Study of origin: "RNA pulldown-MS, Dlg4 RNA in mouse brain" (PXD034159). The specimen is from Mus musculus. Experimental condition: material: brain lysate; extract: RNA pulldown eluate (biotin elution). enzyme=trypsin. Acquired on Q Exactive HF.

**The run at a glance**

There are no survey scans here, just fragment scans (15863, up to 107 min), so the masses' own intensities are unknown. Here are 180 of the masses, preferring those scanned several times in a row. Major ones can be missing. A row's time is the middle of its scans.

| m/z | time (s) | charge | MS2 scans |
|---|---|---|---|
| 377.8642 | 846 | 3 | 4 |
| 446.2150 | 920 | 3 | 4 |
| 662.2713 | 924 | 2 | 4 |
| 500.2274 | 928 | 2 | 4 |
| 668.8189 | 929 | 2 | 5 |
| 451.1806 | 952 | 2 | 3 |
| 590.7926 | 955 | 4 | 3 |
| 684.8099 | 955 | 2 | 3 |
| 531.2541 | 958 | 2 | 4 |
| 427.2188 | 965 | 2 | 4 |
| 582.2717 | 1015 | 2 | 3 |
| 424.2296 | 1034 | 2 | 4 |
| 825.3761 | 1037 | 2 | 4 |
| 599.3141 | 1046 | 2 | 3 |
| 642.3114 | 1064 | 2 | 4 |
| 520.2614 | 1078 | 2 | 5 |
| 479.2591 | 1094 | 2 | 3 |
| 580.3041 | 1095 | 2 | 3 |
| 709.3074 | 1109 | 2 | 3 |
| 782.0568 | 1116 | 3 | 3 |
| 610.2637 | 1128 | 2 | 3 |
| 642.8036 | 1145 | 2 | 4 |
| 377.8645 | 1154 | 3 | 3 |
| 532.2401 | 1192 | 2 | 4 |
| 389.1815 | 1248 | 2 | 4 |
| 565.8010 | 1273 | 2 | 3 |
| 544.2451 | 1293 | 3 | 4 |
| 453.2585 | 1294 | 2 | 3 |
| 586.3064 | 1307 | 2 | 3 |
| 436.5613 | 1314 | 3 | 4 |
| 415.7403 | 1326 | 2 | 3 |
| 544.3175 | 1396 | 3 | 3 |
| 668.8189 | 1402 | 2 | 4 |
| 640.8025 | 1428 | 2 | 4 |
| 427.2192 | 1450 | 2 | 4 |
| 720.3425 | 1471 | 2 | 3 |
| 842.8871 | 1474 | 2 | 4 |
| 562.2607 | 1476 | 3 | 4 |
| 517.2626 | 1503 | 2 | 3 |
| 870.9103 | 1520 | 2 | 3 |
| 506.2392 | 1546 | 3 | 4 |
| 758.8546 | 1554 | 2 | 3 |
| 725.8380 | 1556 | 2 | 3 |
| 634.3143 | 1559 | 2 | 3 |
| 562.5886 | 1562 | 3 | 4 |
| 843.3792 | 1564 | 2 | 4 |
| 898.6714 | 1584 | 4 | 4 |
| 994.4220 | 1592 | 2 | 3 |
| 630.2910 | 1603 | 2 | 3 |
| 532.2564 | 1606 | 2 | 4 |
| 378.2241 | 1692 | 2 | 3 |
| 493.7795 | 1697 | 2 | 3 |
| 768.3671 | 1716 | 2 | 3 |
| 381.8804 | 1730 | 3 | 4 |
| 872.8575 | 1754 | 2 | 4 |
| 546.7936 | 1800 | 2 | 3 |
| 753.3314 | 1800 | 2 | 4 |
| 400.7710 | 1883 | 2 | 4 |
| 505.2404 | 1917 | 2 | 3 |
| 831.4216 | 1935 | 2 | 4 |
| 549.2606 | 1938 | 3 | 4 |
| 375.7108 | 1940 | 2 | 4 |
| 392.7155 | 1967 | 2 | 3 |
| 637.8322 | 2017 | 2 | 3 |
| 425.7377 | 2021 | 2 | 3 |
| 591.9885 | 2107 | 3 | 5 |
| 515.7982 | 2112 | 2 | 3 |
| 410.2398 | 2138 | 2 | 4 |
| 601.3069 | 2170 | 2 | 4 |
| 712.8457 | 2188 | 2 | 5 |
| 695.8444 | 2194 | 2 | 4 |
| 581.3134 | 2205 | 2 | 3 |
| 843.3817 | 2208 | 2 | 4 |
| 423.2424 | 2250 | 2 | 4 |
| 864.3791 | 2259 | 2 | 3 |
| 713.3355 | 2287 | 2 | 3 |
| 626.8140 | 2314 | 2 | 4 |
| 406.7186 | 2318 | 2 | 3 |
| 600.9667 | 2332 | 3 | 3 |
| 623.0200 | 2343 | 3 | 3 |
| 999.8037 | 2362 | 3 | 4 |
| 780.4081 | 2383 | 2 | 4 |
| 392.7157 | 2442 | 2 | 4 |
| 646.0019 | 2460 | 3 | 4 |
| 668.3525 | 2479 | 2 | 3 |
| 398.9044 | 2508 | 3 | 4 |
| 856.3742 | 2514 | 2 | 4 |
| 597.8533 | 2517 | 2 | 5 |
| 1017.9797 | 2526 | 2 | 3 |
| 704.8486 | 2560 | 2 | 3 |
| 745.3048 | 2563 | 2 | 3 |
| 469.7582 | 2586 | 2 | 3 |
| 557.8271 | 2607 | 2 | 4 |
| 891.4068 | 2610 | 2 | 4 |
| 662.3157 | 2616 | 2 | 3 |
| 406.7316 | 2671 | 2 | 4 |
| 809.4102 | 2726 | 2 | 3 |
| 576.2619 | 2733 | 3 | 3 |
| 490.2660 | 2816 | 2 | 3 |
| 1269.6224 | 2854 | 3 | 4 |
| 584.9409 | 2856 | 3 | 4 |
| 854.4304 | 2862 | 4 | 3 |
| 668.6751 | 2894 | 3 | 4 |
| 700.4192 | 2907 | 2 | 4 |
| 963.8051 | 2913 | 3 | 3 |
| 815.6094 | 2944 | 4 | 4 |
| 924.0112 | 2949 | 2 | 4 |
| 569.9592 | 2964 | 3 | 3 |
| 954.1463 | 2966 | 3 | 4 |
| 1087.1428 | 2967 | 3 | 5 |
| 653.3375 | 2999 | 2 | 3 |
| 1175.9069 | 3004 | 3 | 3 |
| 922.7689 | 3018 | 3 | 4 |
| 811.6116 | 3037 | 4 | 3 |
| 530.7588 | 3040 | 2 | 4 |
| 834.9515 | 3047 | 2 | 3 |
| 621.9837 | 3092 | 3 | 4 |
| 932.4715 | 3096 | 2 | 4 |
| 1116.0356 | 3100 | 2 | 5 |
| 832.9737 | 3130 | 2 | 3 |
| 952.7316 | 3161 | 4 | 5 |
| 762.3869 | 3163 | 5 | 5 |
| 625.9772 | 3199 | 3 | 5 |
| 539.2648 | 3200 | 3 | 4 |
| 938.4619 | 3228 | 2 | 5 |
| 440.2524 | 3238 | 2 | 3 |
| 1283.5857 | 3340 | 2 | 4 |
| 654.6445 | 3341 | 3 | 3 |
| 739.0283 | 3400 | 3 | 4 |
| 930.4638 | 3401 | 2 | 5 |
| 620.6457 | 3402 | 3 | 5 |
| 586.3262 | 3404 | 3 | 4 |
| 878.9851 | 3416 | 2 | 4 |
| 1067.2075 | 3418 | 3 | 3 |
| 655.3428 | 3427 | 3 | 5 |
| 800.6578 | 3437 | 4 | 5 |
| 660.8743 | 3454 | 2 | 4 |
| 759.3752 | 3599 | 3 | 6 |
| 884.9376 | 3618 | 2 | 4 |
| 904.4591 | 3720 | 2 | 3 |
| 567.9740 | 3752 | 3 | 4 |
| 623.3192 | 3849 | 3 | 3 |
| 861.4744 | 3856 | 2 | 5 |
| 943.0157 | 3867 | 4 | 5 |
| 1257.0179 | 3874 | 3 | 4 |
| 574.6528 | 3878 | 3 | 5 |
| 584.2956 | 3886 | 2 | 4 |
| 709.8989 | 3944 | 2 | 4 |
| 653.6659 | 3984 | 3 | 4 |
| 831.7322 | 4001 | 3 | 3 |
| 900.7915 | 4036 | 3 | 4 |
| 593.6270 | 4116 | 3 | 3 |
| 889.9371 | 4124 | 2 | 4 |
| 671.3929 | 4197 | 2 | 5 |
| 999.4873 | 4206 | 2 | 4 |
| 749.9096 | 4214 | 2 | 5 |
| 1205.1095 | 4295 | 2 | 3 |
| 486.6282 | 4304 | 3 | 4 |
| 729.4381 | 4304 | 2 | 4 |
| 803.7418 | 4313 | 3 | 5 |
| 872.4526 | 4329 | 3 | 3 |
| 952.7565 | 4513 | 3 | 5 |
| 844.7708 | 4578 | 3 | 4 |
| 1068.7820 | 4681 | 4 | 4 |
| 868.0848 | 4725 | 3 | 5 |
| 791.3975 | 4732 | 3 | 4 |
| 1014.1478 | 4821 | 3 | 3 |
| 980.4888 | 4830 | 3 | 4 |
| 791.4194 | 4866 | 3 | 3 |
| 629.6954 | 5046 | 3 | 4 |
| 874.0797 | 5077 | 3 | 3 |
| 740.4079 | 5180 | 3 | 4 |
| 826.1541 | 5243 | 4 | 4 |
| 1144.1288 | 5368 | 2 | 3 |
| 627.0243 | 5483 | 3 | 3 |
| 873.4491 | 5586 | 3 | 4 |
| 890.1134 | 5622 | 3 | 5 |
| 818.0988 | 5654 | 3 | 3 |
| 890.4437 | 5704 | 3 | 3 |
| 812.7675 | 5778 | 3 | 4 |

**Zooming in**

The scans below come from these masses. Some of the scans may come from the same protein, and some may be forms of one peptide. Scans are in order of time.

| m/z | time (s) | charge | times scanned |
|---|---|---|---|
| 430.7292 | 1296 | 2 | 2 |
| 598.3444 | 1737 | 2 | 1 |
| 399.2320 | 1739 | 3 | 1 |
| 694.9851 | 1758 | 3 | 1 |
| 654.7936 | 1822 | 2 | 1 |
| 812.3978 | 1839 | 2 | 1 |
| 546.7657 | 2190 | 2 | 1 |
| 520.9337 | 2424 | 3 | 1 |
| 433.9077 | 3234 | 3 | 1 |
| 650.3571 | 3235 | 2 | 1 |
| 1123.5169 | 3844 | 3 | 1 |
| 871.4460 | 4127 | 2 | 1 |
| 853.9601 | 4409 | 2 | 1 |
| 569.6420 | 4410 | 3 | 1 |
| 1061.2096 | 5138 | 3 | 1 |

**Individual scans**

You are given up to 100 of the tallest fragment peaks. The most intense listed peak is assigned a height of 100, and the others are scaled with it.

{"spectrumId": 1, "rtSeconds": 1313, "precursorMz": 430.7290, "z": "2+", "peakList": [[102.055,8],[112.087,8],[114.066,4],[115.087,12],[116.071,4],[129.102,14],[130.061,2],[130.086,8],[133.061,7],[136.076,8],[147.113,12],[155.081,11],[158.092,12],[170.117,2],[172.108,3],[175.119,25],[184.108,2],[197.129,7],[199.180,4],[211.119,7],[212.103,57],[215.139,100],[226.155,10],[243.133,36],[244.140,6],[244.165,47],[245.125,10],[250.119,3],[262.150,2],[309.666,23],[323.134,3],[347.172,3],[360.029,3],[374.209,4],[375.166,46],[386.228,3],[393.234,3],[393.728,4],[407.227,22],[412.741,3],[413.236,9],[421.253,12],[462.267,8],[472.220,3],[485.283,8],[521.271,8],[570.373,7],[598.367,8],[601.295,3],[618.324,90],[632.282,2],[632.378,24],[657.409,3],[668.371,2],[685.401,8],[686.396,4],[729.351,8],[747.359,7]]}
Peak annotations:
147.11: y1
244.17: y2
407.23: y3
521.27: y4
618.32: y5
309.67: y5^2
747.36: y6
243.13: b2
129.10: y1-18
130.09: y1-17
226.16: y2-18
601.30: y5-17
729.35: y6-18
215.14: a2
184.11: internal-PN-28
212.10: internal-PN
375.17: internal-PNY
472.22: internal-PNYP
102.06: E immonium
136.08: Y immonium
Leading candidate: IEPNYPK
Certainty: 0.99
Protein: Coronin-2B (Coro2b, Q8BH44)

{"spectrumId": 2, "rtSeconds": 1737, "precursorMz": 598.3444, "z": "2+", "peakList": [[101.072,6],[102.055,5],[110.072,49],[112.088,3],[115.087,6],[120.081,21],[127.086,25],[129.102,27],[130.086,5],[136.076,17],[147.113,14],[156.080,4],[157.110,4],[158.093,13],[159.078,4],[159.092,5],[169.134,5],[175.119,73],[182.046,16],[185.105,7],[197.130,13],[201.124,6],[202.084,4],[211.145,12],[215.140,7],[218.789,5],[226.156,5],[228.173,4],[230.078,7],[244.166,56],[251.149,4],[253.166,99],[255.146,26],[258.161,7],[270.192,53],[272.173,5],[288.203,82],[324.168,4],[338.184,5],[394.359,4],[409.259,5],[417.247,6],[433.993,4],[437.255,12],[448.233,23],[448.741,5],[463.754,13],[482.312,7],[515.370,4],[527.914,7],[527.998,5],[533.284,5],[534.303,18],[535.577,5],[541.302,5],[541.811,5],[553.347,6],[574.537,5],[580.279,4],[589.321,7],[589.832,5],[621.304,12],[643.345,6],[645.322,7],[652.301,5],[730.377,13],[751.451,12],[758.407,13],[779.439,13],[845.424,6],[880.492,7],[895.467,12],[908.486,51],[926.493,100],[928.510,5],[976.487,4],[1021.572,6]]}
Peak annotations:
175.12: y1
288.20: y2
417.25: y3
643.35: y5
730.38: y6
926.49: y8
463.75: y8^2
541.81: y9^2
270.19: b2
553.35: b5
779.44: b7
908.49: b8
1021.57: b9
157.11: y1-18
158.09: y1-17
533.28: y9-17^2
253.17: b2-17
751.45: a7
880.49: a8
589.83: parent-17^2
169.13: internal-PV-28
197.13: internal-PV
102.06: E immonium
112.09: R-17 immonium
Leading candidate: LRPVSPEEIR
Certainty: 0.99
Protein: Protein spire homolog 1 (Spire1, Q52KF3)

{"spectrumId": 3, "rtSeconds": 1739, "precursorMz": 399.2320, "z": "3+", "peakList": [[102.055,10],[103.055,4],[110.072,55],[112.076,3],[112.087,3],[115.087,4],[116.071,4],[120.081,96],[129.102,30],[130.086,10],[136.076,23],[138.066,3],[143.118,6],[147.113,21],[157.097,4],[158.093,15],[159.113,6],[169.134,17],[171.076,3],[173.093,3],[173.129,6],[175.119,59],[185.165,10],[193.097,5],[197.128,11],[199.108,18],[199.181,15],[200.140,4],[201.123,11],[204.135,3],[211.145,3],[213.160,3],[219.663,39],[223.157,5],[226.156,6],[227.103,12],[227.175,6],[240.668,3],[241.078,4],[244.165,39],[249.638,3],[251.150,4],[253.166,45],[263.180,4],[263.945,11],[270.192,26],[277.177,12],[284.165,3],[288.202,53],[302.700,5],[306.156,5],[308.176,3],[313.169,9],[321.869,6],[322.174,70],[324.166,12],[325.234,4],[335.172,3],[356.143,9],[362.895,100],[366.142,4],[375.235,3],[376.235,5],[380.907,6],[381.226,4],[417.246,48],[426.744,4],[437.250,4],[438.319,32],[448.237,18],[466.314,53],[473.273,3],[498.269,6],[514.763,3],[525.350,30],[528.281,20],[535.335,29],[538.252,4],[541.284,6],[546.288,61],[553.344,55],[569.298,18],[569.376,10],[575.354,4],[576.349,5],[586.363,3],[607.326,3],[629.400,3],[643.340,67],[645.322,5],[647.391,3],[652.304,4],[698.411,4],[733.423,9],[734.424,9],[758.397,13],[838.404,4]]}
Same neutral mass as scan 2, in a different charge state and at about the same time. Shared peaks include that scan's b2, b5, y1, y2, y3 and y5.
Peak annotations:
175.12: y1
288.20: y2
417.25: y3
546.29: y4
643.34: y5
322.17: y5^2
270.19: b2
466.31: b4
553.34: b5
277.18: b5^2
158.09: y1-17
528.28: y4-18
313.17: y5-18^2
253.17: b2-17
535.34: b5-18
438.32: a4
525.35: a5
169.13: internal-PV-28
197.13: internal-PV
199.11: internal-PE-28
227.10: internal-PE
356.14: internal-PEE
102.06: E immonium
112.09: R-17 immonium
Leading candidate: LRPVSPEEIR
Certainty: 0.99
Protein: Protein spire homolog 1 (Spire1, Q52KF3)

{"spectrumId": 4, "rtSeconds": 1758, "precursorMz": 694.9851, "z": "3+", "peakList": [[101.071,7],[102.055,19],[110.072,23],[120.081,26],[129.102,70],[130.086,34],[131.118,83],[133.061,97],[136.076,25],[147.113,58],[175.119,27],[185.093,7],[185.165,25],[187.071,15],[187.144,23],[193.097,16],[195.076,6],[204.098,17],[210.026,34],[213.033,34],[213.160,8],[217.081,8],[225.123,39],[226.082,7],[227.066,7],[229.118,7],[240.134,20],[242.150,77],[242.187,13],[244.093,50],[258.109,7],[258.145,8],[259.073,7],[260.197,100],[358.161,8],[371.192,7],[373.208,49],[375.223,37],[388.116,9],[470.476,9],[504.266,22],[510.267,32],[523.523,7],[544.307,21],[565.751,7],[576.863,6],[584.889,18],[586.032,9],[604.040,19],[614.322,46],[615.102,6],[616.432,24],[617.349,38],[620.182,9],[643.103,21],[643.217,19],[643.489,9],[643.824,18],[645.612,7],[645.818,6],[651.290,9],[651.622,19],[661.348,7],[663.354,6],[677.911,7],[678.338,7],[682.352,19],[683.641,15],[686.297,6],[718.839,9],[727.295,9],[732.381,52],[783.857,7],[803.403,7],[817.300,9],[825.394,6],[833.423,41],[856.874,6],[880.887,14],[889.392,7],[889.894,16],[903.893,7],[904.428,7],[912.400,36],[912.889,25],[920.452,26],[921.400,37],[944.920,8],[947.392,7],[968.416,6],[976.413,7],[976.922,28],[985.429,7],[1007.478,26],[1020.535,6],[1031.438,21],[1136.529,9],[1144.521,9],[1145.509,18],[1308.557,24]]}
Peak annotations:
147.11: y1
260.20: y2
375.22: y3
504.27: y4
617.35: y5
732.38: y6
833.42: y7
920.45: y8
1007.48: y9
1136.53: y10
718.84: y13^2
856.87: y15^2
921.40: y16^2
985.43: y17^2
242.15: b2
371.19: b3
129.10: y1-18
130.09: y1-17
242.19: y2-18
912.40: y16-18^2
912.89: y16-17^2
976.92: y17-17^2
225.12: b2-17
358.16: internal-DLE
101.07: Q immonium
102.06: E immonium
Leading candidate: IQEM[Oxidation]EKGDESSTDLEDLK
Certainty: 0.99
Protein: Protein spire homolog 1 (Spire1, Q52KF3)

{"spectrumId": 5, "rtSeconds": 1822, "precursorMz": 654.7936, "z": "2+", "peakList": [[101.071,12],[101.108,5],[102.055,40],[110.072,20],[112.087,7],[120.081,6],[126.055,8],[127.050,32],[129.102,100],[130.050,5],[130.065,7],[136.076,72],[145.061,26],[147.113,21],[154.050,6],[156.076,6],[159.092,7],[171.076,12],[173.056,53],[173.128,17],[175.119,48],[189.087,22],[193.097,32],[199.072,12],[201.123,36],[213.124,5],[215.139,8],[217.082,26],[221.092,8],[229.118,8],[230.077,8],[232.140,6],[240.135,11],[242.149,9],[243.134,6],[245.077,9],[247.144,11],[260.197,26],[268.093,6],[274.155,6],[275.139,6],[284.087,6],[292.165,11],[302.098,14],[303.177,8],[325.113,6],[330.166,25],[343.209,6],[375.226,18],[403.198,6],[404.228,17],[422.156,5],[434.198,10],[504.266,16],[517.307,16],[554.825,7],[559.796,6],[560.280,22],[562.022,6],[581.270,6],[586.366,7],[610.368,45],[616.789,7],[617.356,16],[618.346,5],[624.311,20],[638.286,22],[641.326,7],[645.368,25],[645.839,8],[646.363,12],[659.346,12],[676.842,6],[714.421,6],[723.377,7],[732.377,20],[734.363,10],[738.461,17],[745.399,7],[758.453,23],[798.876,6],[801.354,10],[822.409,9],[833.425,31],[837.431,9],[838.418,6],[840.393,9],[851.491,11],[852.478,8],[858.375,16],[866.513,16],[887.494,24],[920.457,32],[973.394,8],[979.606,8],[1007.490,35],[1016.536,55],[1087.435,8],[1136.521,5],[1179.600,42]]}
Relative to scan 4, this peptide measures about 774.36 Da lighter. Shared peaks include scan 4's y3, y4, y5, y6, y7, y8, y9 and y10.
Peak annotations:
147.11: y1
260.20: y2
375.23: y3
504.27: y4
617.36: y5
732.38: y6
833.43: y7
920.46: y8
1007.49: y9
1136.52: y10
173.06: b2
302.10: b3
129.10: y1-18
284.09: b3-18
145.06: a2
101.11: K immonium
102.06: E immonium
Leading candidate: GDESSTDLEDLK
Certainty: 0.99
Protein: Protein spire homolog 1 (Spire1, Q52KF3)

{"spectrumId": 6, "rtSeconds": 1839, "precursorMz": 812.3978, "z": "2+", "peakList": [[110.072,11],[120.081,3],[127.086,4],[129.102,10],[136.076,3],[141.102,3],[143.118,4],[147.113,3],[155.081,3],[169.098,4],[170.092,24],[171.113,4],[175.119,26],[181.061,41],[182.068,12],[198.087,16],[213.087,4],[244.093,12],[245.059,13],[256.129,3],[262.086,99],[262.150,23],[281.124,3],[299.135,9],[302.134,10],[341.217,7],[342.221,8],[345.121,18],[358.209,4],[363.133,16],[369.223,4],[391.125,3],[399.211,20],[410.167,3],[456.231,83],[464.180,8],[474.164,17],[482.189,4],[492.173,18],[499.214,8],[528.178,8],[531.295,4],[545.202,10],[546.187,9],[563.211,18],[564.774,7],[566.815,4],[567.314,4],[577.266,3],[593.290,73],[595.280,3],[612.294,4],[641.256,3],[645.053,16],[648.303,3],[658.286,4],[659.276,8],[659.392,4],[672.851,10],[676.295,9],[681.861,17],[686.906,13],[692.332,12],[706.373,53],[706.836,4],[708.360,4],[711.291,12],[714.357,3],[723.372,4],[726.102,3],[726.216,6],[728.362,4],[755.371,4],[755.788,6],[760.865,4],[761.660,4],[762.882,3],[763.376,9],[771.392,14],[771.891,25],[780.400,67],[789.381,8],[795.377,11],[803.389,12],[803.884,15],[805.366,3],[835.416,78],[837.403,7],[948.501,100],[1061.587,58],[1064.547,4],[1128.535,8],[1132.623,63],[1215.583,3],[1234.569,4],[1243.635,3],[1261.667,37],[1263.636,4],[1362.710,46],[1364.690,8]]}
Peak annotations:
175.12: y1
262.15: y2
399.21: y3
456.23: y4
593.29: y5
706.37: y6
835.42: y7
948.50: y8
1061.59: y9
531.30: y9^2
1132.62: y10
566.82: y10^2
1261.67: y11
1362.71: y12
681.86: y12^2
755.37: y13^2
262.09: b2
363.13: b3
492.17: b4
563.21: b5
676.30: b6
789.38: b7
672.85: y12-18^2
198.09: b2-64
245.06: b2-17
299.14: b3-64
345.12: b3-18
474.16: b4-18
499.21: b5-64
545.20: b5-18
546.19: b5-17
612.29: b6-64
658.29: b6-18
659.28: b6-17
464.18: a4
648.30: a6
780.40: parent-64^2
803.39: parent-18^2
803.88: parent-17^2
302.13: internal-TEA
110.07: H immonium
567.31: y10^2 isotope
Leading candidate: NM[Oxidation]TEALLELHGHSR
Certainty: 0.99
Protein: Coronin-2B (Coro2b, Q8BH44)

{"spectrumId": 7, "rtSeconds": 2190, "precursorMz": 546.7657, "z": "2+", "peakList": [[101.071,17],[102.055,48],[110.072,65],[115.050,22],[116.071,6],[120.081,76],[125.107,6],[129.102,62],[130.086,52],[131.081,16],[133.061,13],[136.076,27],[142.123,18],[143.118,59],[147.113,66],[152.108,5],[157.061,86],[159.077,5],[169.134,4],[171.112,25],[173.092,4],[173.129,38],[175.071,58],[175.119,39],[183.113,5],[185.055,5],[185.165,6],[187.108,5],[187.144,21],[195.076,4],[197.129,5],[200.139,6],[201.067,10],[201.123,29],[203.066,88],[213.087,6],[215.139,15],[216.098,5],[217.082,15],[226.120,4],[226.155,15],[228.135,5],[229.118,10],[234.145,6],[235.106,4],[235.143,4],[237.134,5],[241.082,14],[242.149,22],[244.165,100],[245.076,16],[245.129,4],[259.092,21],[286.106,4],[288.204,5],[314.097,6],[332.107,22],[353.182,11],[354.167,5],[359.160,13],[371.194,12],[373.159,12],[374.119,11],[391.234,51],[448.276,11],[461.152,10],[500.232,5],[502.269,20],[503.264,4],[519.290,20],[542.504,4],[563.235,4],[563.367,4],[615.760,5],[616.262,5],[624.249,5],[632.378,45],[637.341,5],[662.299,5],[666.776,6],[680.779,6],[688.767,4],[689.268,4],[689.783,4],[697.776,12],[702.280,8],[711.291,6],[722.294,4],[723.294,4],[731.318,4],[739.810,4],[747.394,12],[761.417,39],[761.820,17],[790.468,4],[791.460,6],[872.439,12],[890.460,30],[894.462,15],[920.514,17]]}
Peak annotations:
147.11: y1
244.17: y2
391.23: y3
519.29: y4
632.38: y5
761.42: y6
890.46: y7
203.07: b2
332.11: b3
461.15: b4
129.10: y1-18
130.09: y1-17
226.16: y2-18
502.27: y4-17
185.06: b2-18
314.10: b3-18
175.07: a2
353.18: internal-ELQ-18
371.19: internal-ELQ
374.12: internal-DEE
500.23: internal-EELQ
101.07: Q immonium
102.06: E immonium
120.08: F immonium
Leading candidate: SDEELQFPK
Certainty: 0.99
Protein: Protein spire homolog 1 (Spire1, Q52KF3)

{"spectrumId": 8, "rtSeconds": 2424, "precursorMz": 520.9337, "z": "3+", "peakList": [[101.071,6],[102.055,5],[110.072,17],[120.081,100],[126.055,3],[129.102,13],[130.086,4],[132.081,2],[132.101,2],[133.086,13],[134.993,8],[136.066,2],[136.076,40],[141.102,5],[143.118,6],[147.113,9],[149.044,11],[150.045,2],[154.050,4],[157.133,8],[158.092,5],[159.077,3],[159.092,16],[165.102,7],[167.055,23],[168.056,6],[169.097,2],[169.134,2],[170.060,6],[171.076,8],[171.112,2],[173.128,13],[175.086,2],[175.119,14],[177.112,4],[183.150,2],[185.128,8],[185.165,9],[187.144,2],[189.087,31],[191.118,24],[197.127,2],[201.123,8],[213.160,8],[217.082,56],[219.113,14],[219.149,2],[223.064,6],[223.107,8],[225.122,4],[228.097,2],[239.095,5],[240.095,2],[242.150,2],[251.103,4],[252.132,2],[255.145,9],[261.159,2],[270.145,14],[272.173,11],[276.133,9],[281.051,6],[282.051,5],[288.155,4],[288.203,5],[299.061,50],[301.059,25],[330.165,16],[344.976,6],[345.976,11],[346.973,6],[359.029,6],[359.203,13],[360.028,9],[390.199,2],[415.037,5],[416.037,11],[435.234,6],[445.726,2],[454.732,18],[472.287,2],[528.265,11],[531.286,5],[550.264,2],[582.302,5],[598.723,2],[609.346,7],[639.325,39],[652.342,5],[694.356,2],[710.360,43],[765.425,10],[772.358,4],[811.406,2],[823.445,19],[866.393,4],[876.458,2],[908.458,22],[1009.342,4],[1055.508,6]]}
Peak annotations:
175.12: y1
359.20: y3
472.29: y4
609.35: y5
811.41: y7
908.46: y8
454.73: y8^2
528.27: y9^2
219.11: b2
158.09: y1-17
445.73: y8-18^2
191.12: a2
270.15: internal-STV-18
288.16: internal-STV
435.23: internal-HIPS
550.26: internal-PSDHI
110.07: H immonium
120.08: F immonium
Leading candidate: FASTVFPSDHIPSR
Certainty: 0.98
Protein: Proteasome adapter and scaffold protein ECM29 (Ecpas, Q6PDI5)

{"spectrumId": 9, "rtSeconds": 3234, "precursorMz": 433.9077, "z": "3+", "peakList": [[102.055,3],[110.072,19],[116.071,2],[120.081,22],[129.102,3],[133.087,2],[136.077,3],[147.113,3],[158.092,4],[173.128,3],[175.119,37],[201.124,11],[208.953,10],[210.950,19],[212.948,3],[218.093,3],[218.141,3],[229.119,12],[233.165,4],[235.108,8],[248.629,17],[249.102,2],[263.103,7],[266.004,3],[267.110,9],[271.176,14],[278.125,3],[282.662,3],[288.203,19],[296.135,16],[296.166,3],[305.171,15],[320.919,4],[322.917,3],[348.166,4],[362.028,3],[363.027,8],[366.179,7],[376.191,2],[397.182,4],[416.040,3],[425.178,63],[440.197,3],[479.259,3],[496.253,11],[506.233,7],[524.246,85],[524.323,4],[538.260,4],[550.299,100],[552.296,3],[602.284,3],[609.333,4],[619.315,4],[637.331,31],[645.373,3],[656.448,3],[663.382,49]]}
Peak annotations:
175.12: y1
288.20: y2
218.14: y3^2
550.30: y4
663.38: y5
296.14: b3
425.18: b4
524.25: b5
637.33: b6
158.09: y1-17
271.18: y2-17
645.37: y5-18
278.13: b3-18
506.23: b5-18
619.32: b6-18
397.18: a4
496.25: a5
609.33: a6
201.12: internal-EV-28
229.12: internal-EV
235.11: internal-DF-28
263.10: internal-DF
267.11: internal-HE
348.17: internal-HEV-18
366.18: internal-HEV
479.26: internal-HEVI
102.06: E immonium
110.07: H immonium
120.08: F immonium
Leading candidate: SAHEVILDFIR
Certainty: 0.99
Protein: Protein spire homolog 1 (Spire1, Q52KF3)

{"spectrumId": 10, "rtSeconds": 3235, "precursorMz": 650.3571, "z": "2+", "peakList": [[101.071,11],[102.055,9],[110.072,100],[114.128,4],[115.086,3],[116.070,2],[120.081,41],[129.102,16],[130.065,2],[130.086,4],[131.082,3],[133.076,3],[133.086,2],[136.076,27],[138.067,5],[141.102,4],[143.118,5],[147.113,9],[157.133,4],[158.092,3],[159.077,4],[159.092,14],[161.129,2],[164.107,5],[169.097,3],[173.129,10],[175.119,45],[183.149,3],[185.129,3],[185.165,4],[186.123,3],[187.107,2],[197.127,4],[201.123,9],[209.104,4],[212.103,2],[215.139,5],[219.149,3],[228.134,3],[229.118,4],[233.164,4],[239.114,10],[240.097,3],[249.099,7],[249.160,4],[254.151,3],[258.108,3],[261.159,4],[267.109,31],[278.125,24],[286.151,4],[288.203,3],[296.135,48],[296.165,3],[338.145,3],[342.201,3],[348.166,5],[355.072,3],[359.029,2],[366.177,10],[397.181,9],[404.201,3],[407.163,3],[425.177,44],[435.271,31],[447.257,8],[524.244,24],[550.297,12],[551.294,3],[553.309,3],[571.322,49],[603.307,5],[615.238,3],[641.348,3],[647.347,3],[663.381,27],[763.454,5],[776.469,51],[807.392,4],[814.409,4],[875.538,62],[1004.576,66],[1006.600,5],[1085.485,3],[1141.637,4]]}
The same neutral mass as scan 9, in a different charge state and at about the same time. Shared peaks include scan 9's b3, b4, b5, y1, y2, y4 and y5.
Peak annotations:
175.12: y1
288.20: y2
435.27: y3
550.30: y4
663.38: y5
776.47: y6
875.54: y7
1004.58: y8
1141.64: y9
571.32: y9^2
159.08: b2
296.14: b3
425.18: b4
524.24: b5
158.09: y1-17
278.13: b3-18
407.16: b4-18
131.08: a2
397.18: a4
641.35: parent-18^2
201.12: internal-EV-28
209.10: internal-AH
229.12: internal-EV
233.16: internal-FI-28
239.11: internal-HE-28
249.10: internal-HE-18
261.16: internal-FI
267.11: internal-HE
338.15: internal-AHE
342.20: internal-EVI
348.17: internal-HEV-18
366.18: internal-HEV
102.06: E immonium
110.07: H immonium
120.08: F immonium
Leading candidate: SAHEVILDFIR
Certainty: 0.99
Protein: Protein spire homolog 1 (Spire1, Q52KF3)

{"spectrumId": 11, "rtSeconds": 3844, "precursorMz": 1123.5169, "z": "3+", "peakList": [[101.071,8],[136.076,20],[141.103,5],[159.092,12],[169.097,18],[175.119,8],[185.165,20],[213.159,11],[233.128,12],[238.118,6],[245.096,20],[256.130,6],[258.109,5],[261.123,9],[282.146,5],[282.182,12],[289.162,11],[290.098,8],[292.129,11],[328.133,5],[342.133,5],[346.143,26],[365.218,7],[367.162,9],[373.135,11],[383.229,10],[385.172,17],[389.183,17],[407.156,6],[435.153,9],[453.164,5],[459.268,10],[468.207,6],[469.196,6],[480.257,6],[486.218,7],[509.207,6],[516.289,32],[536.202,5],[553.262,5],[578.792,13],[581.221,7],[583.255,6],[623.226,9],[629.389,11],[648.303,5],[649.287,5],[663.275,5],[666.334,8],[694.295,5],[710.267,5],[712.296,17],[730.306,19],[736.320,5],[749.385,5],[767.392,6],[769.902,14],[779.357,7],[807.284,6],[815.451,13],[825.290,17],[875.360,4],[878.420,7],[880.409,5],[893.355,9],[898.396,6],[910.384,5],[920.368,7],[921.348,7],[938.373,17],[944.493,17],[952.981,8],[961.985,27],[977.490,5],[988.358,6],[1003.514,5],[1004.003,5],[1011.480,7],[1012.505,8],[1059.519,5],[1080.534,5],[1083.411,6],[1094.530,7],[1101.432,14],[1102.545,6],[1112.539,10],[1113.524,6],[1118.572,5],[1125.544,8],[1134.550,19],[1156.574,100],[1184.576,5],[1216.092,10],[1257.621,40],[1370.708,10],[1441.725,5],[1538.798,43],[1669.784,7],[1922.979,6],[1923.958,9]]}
Peak annotations:
175.12: y1
289.16: y2
459.27: y4
516.29: y5
815.45: y7
944.49: y8
1059.52: y9
1156.57: y10
578.79: y10^2
1257.62: y11
1370.71: y12
1538.80: y14
769.90: y14^2
1922.98: y18
961.99: y18^2
1012.51: y19^2
1134.55: y21^2
1216.09: y22^2
290.10: b3
453.16: b4
581.22: b5
710.27: b6
825.29: b7
938.37: b8
1101.43: b9
952.98: y18-18^2
1004.00: y19-17^2
1125.54: y21-18^2
435.15: b4-18
807.28: b7-18
920.37: b8-18
921.35: b8-17
910.38: a8
141.10: internal-PA-28
169.10: internal-PA
233.13: internal-YP-28
238.12: internal-TPG-18
245.10: internal-PM[Oxidation]
256.13: internal-TPG
258.11: internal-QE
261.12: internal-YP
282.18: internal-PAL
292.13: internal-YQ
328.13: internal-PM[Oxidation]T-18
346.14: internal-PM[Oxidation]T
373.14: internal-QED
383.23: internal-PALT
385.17: internal-PGTE
486.22: internal-QEDI
509.21: internal-YPM[Oxidation]T
536.20: internal-YQED
553.26: internal-PGTEPA
101.07: Q immonium
136.08: Y immonium
159.09: W immonium
Leading candidate: SDSYQEDIYPM[Oxidation]TPGTEPALTPDEWLGGINR
Certainty: 0.99
Protein: Coronin-2B (Coro2b, Q8BH44)

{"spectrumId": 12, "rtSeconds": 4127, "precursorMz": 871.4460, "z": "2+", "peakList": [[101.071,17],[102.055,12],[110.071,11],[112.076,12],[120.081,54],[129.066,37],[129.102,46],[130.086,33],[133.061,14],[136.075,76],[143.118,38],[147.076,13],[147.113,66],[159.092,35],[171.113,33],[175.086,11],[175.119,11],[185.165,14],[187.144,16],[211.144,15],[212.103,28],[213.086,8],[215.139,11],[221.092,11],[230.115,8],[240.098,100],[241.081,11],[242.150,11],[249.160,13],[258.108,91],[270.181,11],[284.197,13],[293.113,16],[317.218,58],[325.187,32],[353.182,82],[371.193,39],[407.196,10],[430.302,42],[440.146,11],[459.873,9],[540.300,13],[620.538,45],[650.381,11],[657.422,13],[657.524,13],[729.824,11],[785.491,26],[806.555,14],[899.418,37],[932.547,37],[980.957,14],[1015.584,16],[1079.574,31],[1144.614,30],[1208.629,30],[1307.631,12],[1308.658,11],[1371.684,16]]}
Peak annotations:
147.11: y1
317.22: y3
430.30: y4
657.42: y6
785.49: y7
932.55: y8
1079.57: y9
540.30: y9^2
1208.63: y10
1371.68: y11
258.11: b2
371.19: b3
129.10: y1-18
130.09: y1-17
240.10: b2-18
241.08: b2-17
353.18: b3-18
102.06: a1
230.12: a2
143.12: internal-LG-28
171.11: internal-LG
242.15: internal-QL
284.20: internal-ILG
293.11: internal-YE
440.15: internal-YEM[Oxidation]
101.07: Q immonium
120.08: F immonium
136.08: Y immonium
Leading candidate: EQLYEM[Oxidation]FQNILGIK
Certainty: 0.99
Protein: Calcium-dependent secretion activator 1 (Cadps, Q80TJ1)

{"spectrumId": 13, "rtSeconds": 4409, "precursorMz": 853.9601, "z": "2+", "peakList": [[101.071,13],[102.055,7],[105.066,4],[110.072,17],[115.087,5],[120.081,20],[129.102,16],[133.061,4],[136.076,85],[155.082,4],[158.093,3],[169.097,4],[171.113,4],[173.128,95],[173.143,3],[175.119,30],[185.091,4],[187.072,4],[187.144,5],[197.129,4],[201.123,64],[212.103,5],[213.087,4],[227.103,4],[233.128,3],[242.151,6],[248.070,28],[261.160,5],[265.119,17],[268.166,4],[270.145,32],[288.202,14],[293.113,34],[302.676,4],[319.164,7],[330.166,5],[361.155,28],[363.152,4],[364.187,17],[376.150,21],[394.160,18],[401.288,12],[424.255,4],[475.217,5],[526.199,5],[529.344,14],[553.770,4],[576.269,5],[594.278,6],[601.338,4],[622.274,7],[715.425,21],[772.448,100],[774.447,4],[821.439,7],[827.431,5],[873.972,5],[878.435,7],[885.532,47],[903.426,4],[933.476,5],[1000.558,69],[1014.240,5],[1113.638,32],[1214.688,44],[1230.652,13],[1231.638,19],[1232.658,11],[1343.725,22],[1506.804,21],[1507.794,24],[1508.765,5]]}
Peak annotations:
175.12: y1
288.20: y2
401.29: y3
529.34: y4
715.43: y5
772.45: y6
885.53: y7
1000.56: y8
1113.64: y9
1214.69: y10
1343.73: y11
1506.80: y12
201.12: b2
364.19: b3
594.28: b5
158.09: y1-17
475.22: b4-18
576.27: b5-18
173.13: a2
171.11: internal-IG
242.15: internal-QL
265.12: internal-YE-28
293.11: internal-YE
330.17: internal-TLD
376.15: internal-YET-18
394.16: internal-YET
101.07: Q immonium
102.06: E immonium
136.08: Y immonium
Leading candidate: TVYETLDIGWQLLR
Certainty: 0.99
Protein: V-type proton ATPase subunit B, brain isoform (Atp6v1b2, P62814)

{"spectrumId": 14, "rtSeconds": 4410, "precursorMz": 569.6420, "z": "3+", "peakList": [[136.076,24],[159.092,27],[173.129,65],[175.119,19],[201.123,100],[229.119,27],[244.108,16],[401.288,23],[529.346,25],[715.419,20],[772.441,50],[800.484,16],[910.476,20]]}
The same neutral mass as scan 13, in a different charge state and at about the same time. Recurring here: scan 13's b2, y1, y3, y4, y5 and y6.
Peak annotations:
175.12: y1
401.29: y3
529.35: y4
715.42: y5
772.44: y6
201.12: b2
173.13: a2
229.12: internal-LD
244.11: internal-GW
136.08: Y immonium
159.09: W immonium
Leading candidate: TVYETLDIGWQLLR
Certainty: 0.90
Protein: V-type proton ATPase subunit B, brain isoform (Atp6v1b2, P62814)

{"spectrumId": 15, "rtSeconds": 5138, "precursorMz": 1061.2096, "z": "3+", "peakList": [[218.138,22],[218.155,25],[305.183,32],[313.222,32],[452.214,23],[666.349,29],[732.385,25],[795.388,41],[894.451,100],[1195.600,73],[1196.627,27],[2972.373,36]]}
Peak annotations:
305.18: y3
452.21: y4
666.35: y6
795.39: y7
894.45: y8
1195.60: y11
732.39: b7
Leading candidate: GLGLVYELGNEQDQQELVSTLVETLM[Oxidation]TGK selected as M+1
Certainty: 0.85
Protein: Proteasome adapter and scaffold protein ECM29 (Ecpas, Q6PDI5)

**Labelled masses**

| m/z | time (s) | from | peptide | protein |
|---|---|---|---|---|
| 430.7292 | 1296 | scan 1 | IEPNYPK | Coro2b |
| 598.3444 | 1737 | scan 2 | LRPVSPEEIR | Spire1 |
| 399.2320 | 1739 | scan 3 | LRPVSPEEIR | Spire1 |
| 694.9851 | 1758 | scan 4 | IQEM[Oxidation]EKGDESSTDLEDLK | Spire1 |
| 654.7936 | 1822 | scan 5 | GDESSTDLEDLK | Spire1 |
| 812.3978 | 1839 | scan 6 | NM[Oxidation]TEALLELHGHSR | Coro2b |
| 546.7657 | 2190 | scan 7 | SDEELQFPK | Spire1 |
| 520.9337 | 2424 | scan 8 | FASTVFPSDHIPSR | Ecpas |
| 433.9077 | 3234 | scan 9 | SAHEVILDFIR | Spire1 |
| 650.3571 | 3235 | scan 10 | SAHEVILDFIR | Spire1 |
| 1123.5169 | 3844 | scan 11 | SDSYQEDIYPM[Oxidation]TPGTEPALTPDEWLGGINR | Coro2b |
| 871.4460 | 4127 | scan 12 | EQLYEM[Oxidation]FQNILGIK | Cadps |
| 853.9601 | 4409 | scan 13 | TVYETLDIGWQLLR | Atp6v1b2 |
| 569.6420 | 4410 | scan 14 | TVYETLDIGWQLLR | Atp6v1b2 |
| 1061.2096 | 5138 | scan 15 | GLGLVYELGNEQDQQELVSTLVETLM[Oxidation]TGK selected as M+1 | Ecpas |

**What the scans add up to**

- Scans 1, 6 and 11: 3 peptides of Coronin-2B (Coro2b, Q8BH44). These scans cover residues 76-82, 125-138 and 361-390 of its 480 residues.
- Scans 2, 3, 4, 5, 7, 9 and 10: 5 peptides of Protein spire homolog 1 (Spire1, Q52KF3). These scans cover residues 90-107, 178-188, 225-234 and 524-532 of its 598 residues.
- Scans 8 and 15: 2 peptides of Proteasome adapter and scaffold protein ECM29 (Ecpas, Q6PDI5). These scans cover residues 498-511 and 1003-1031 of its 1840 residues.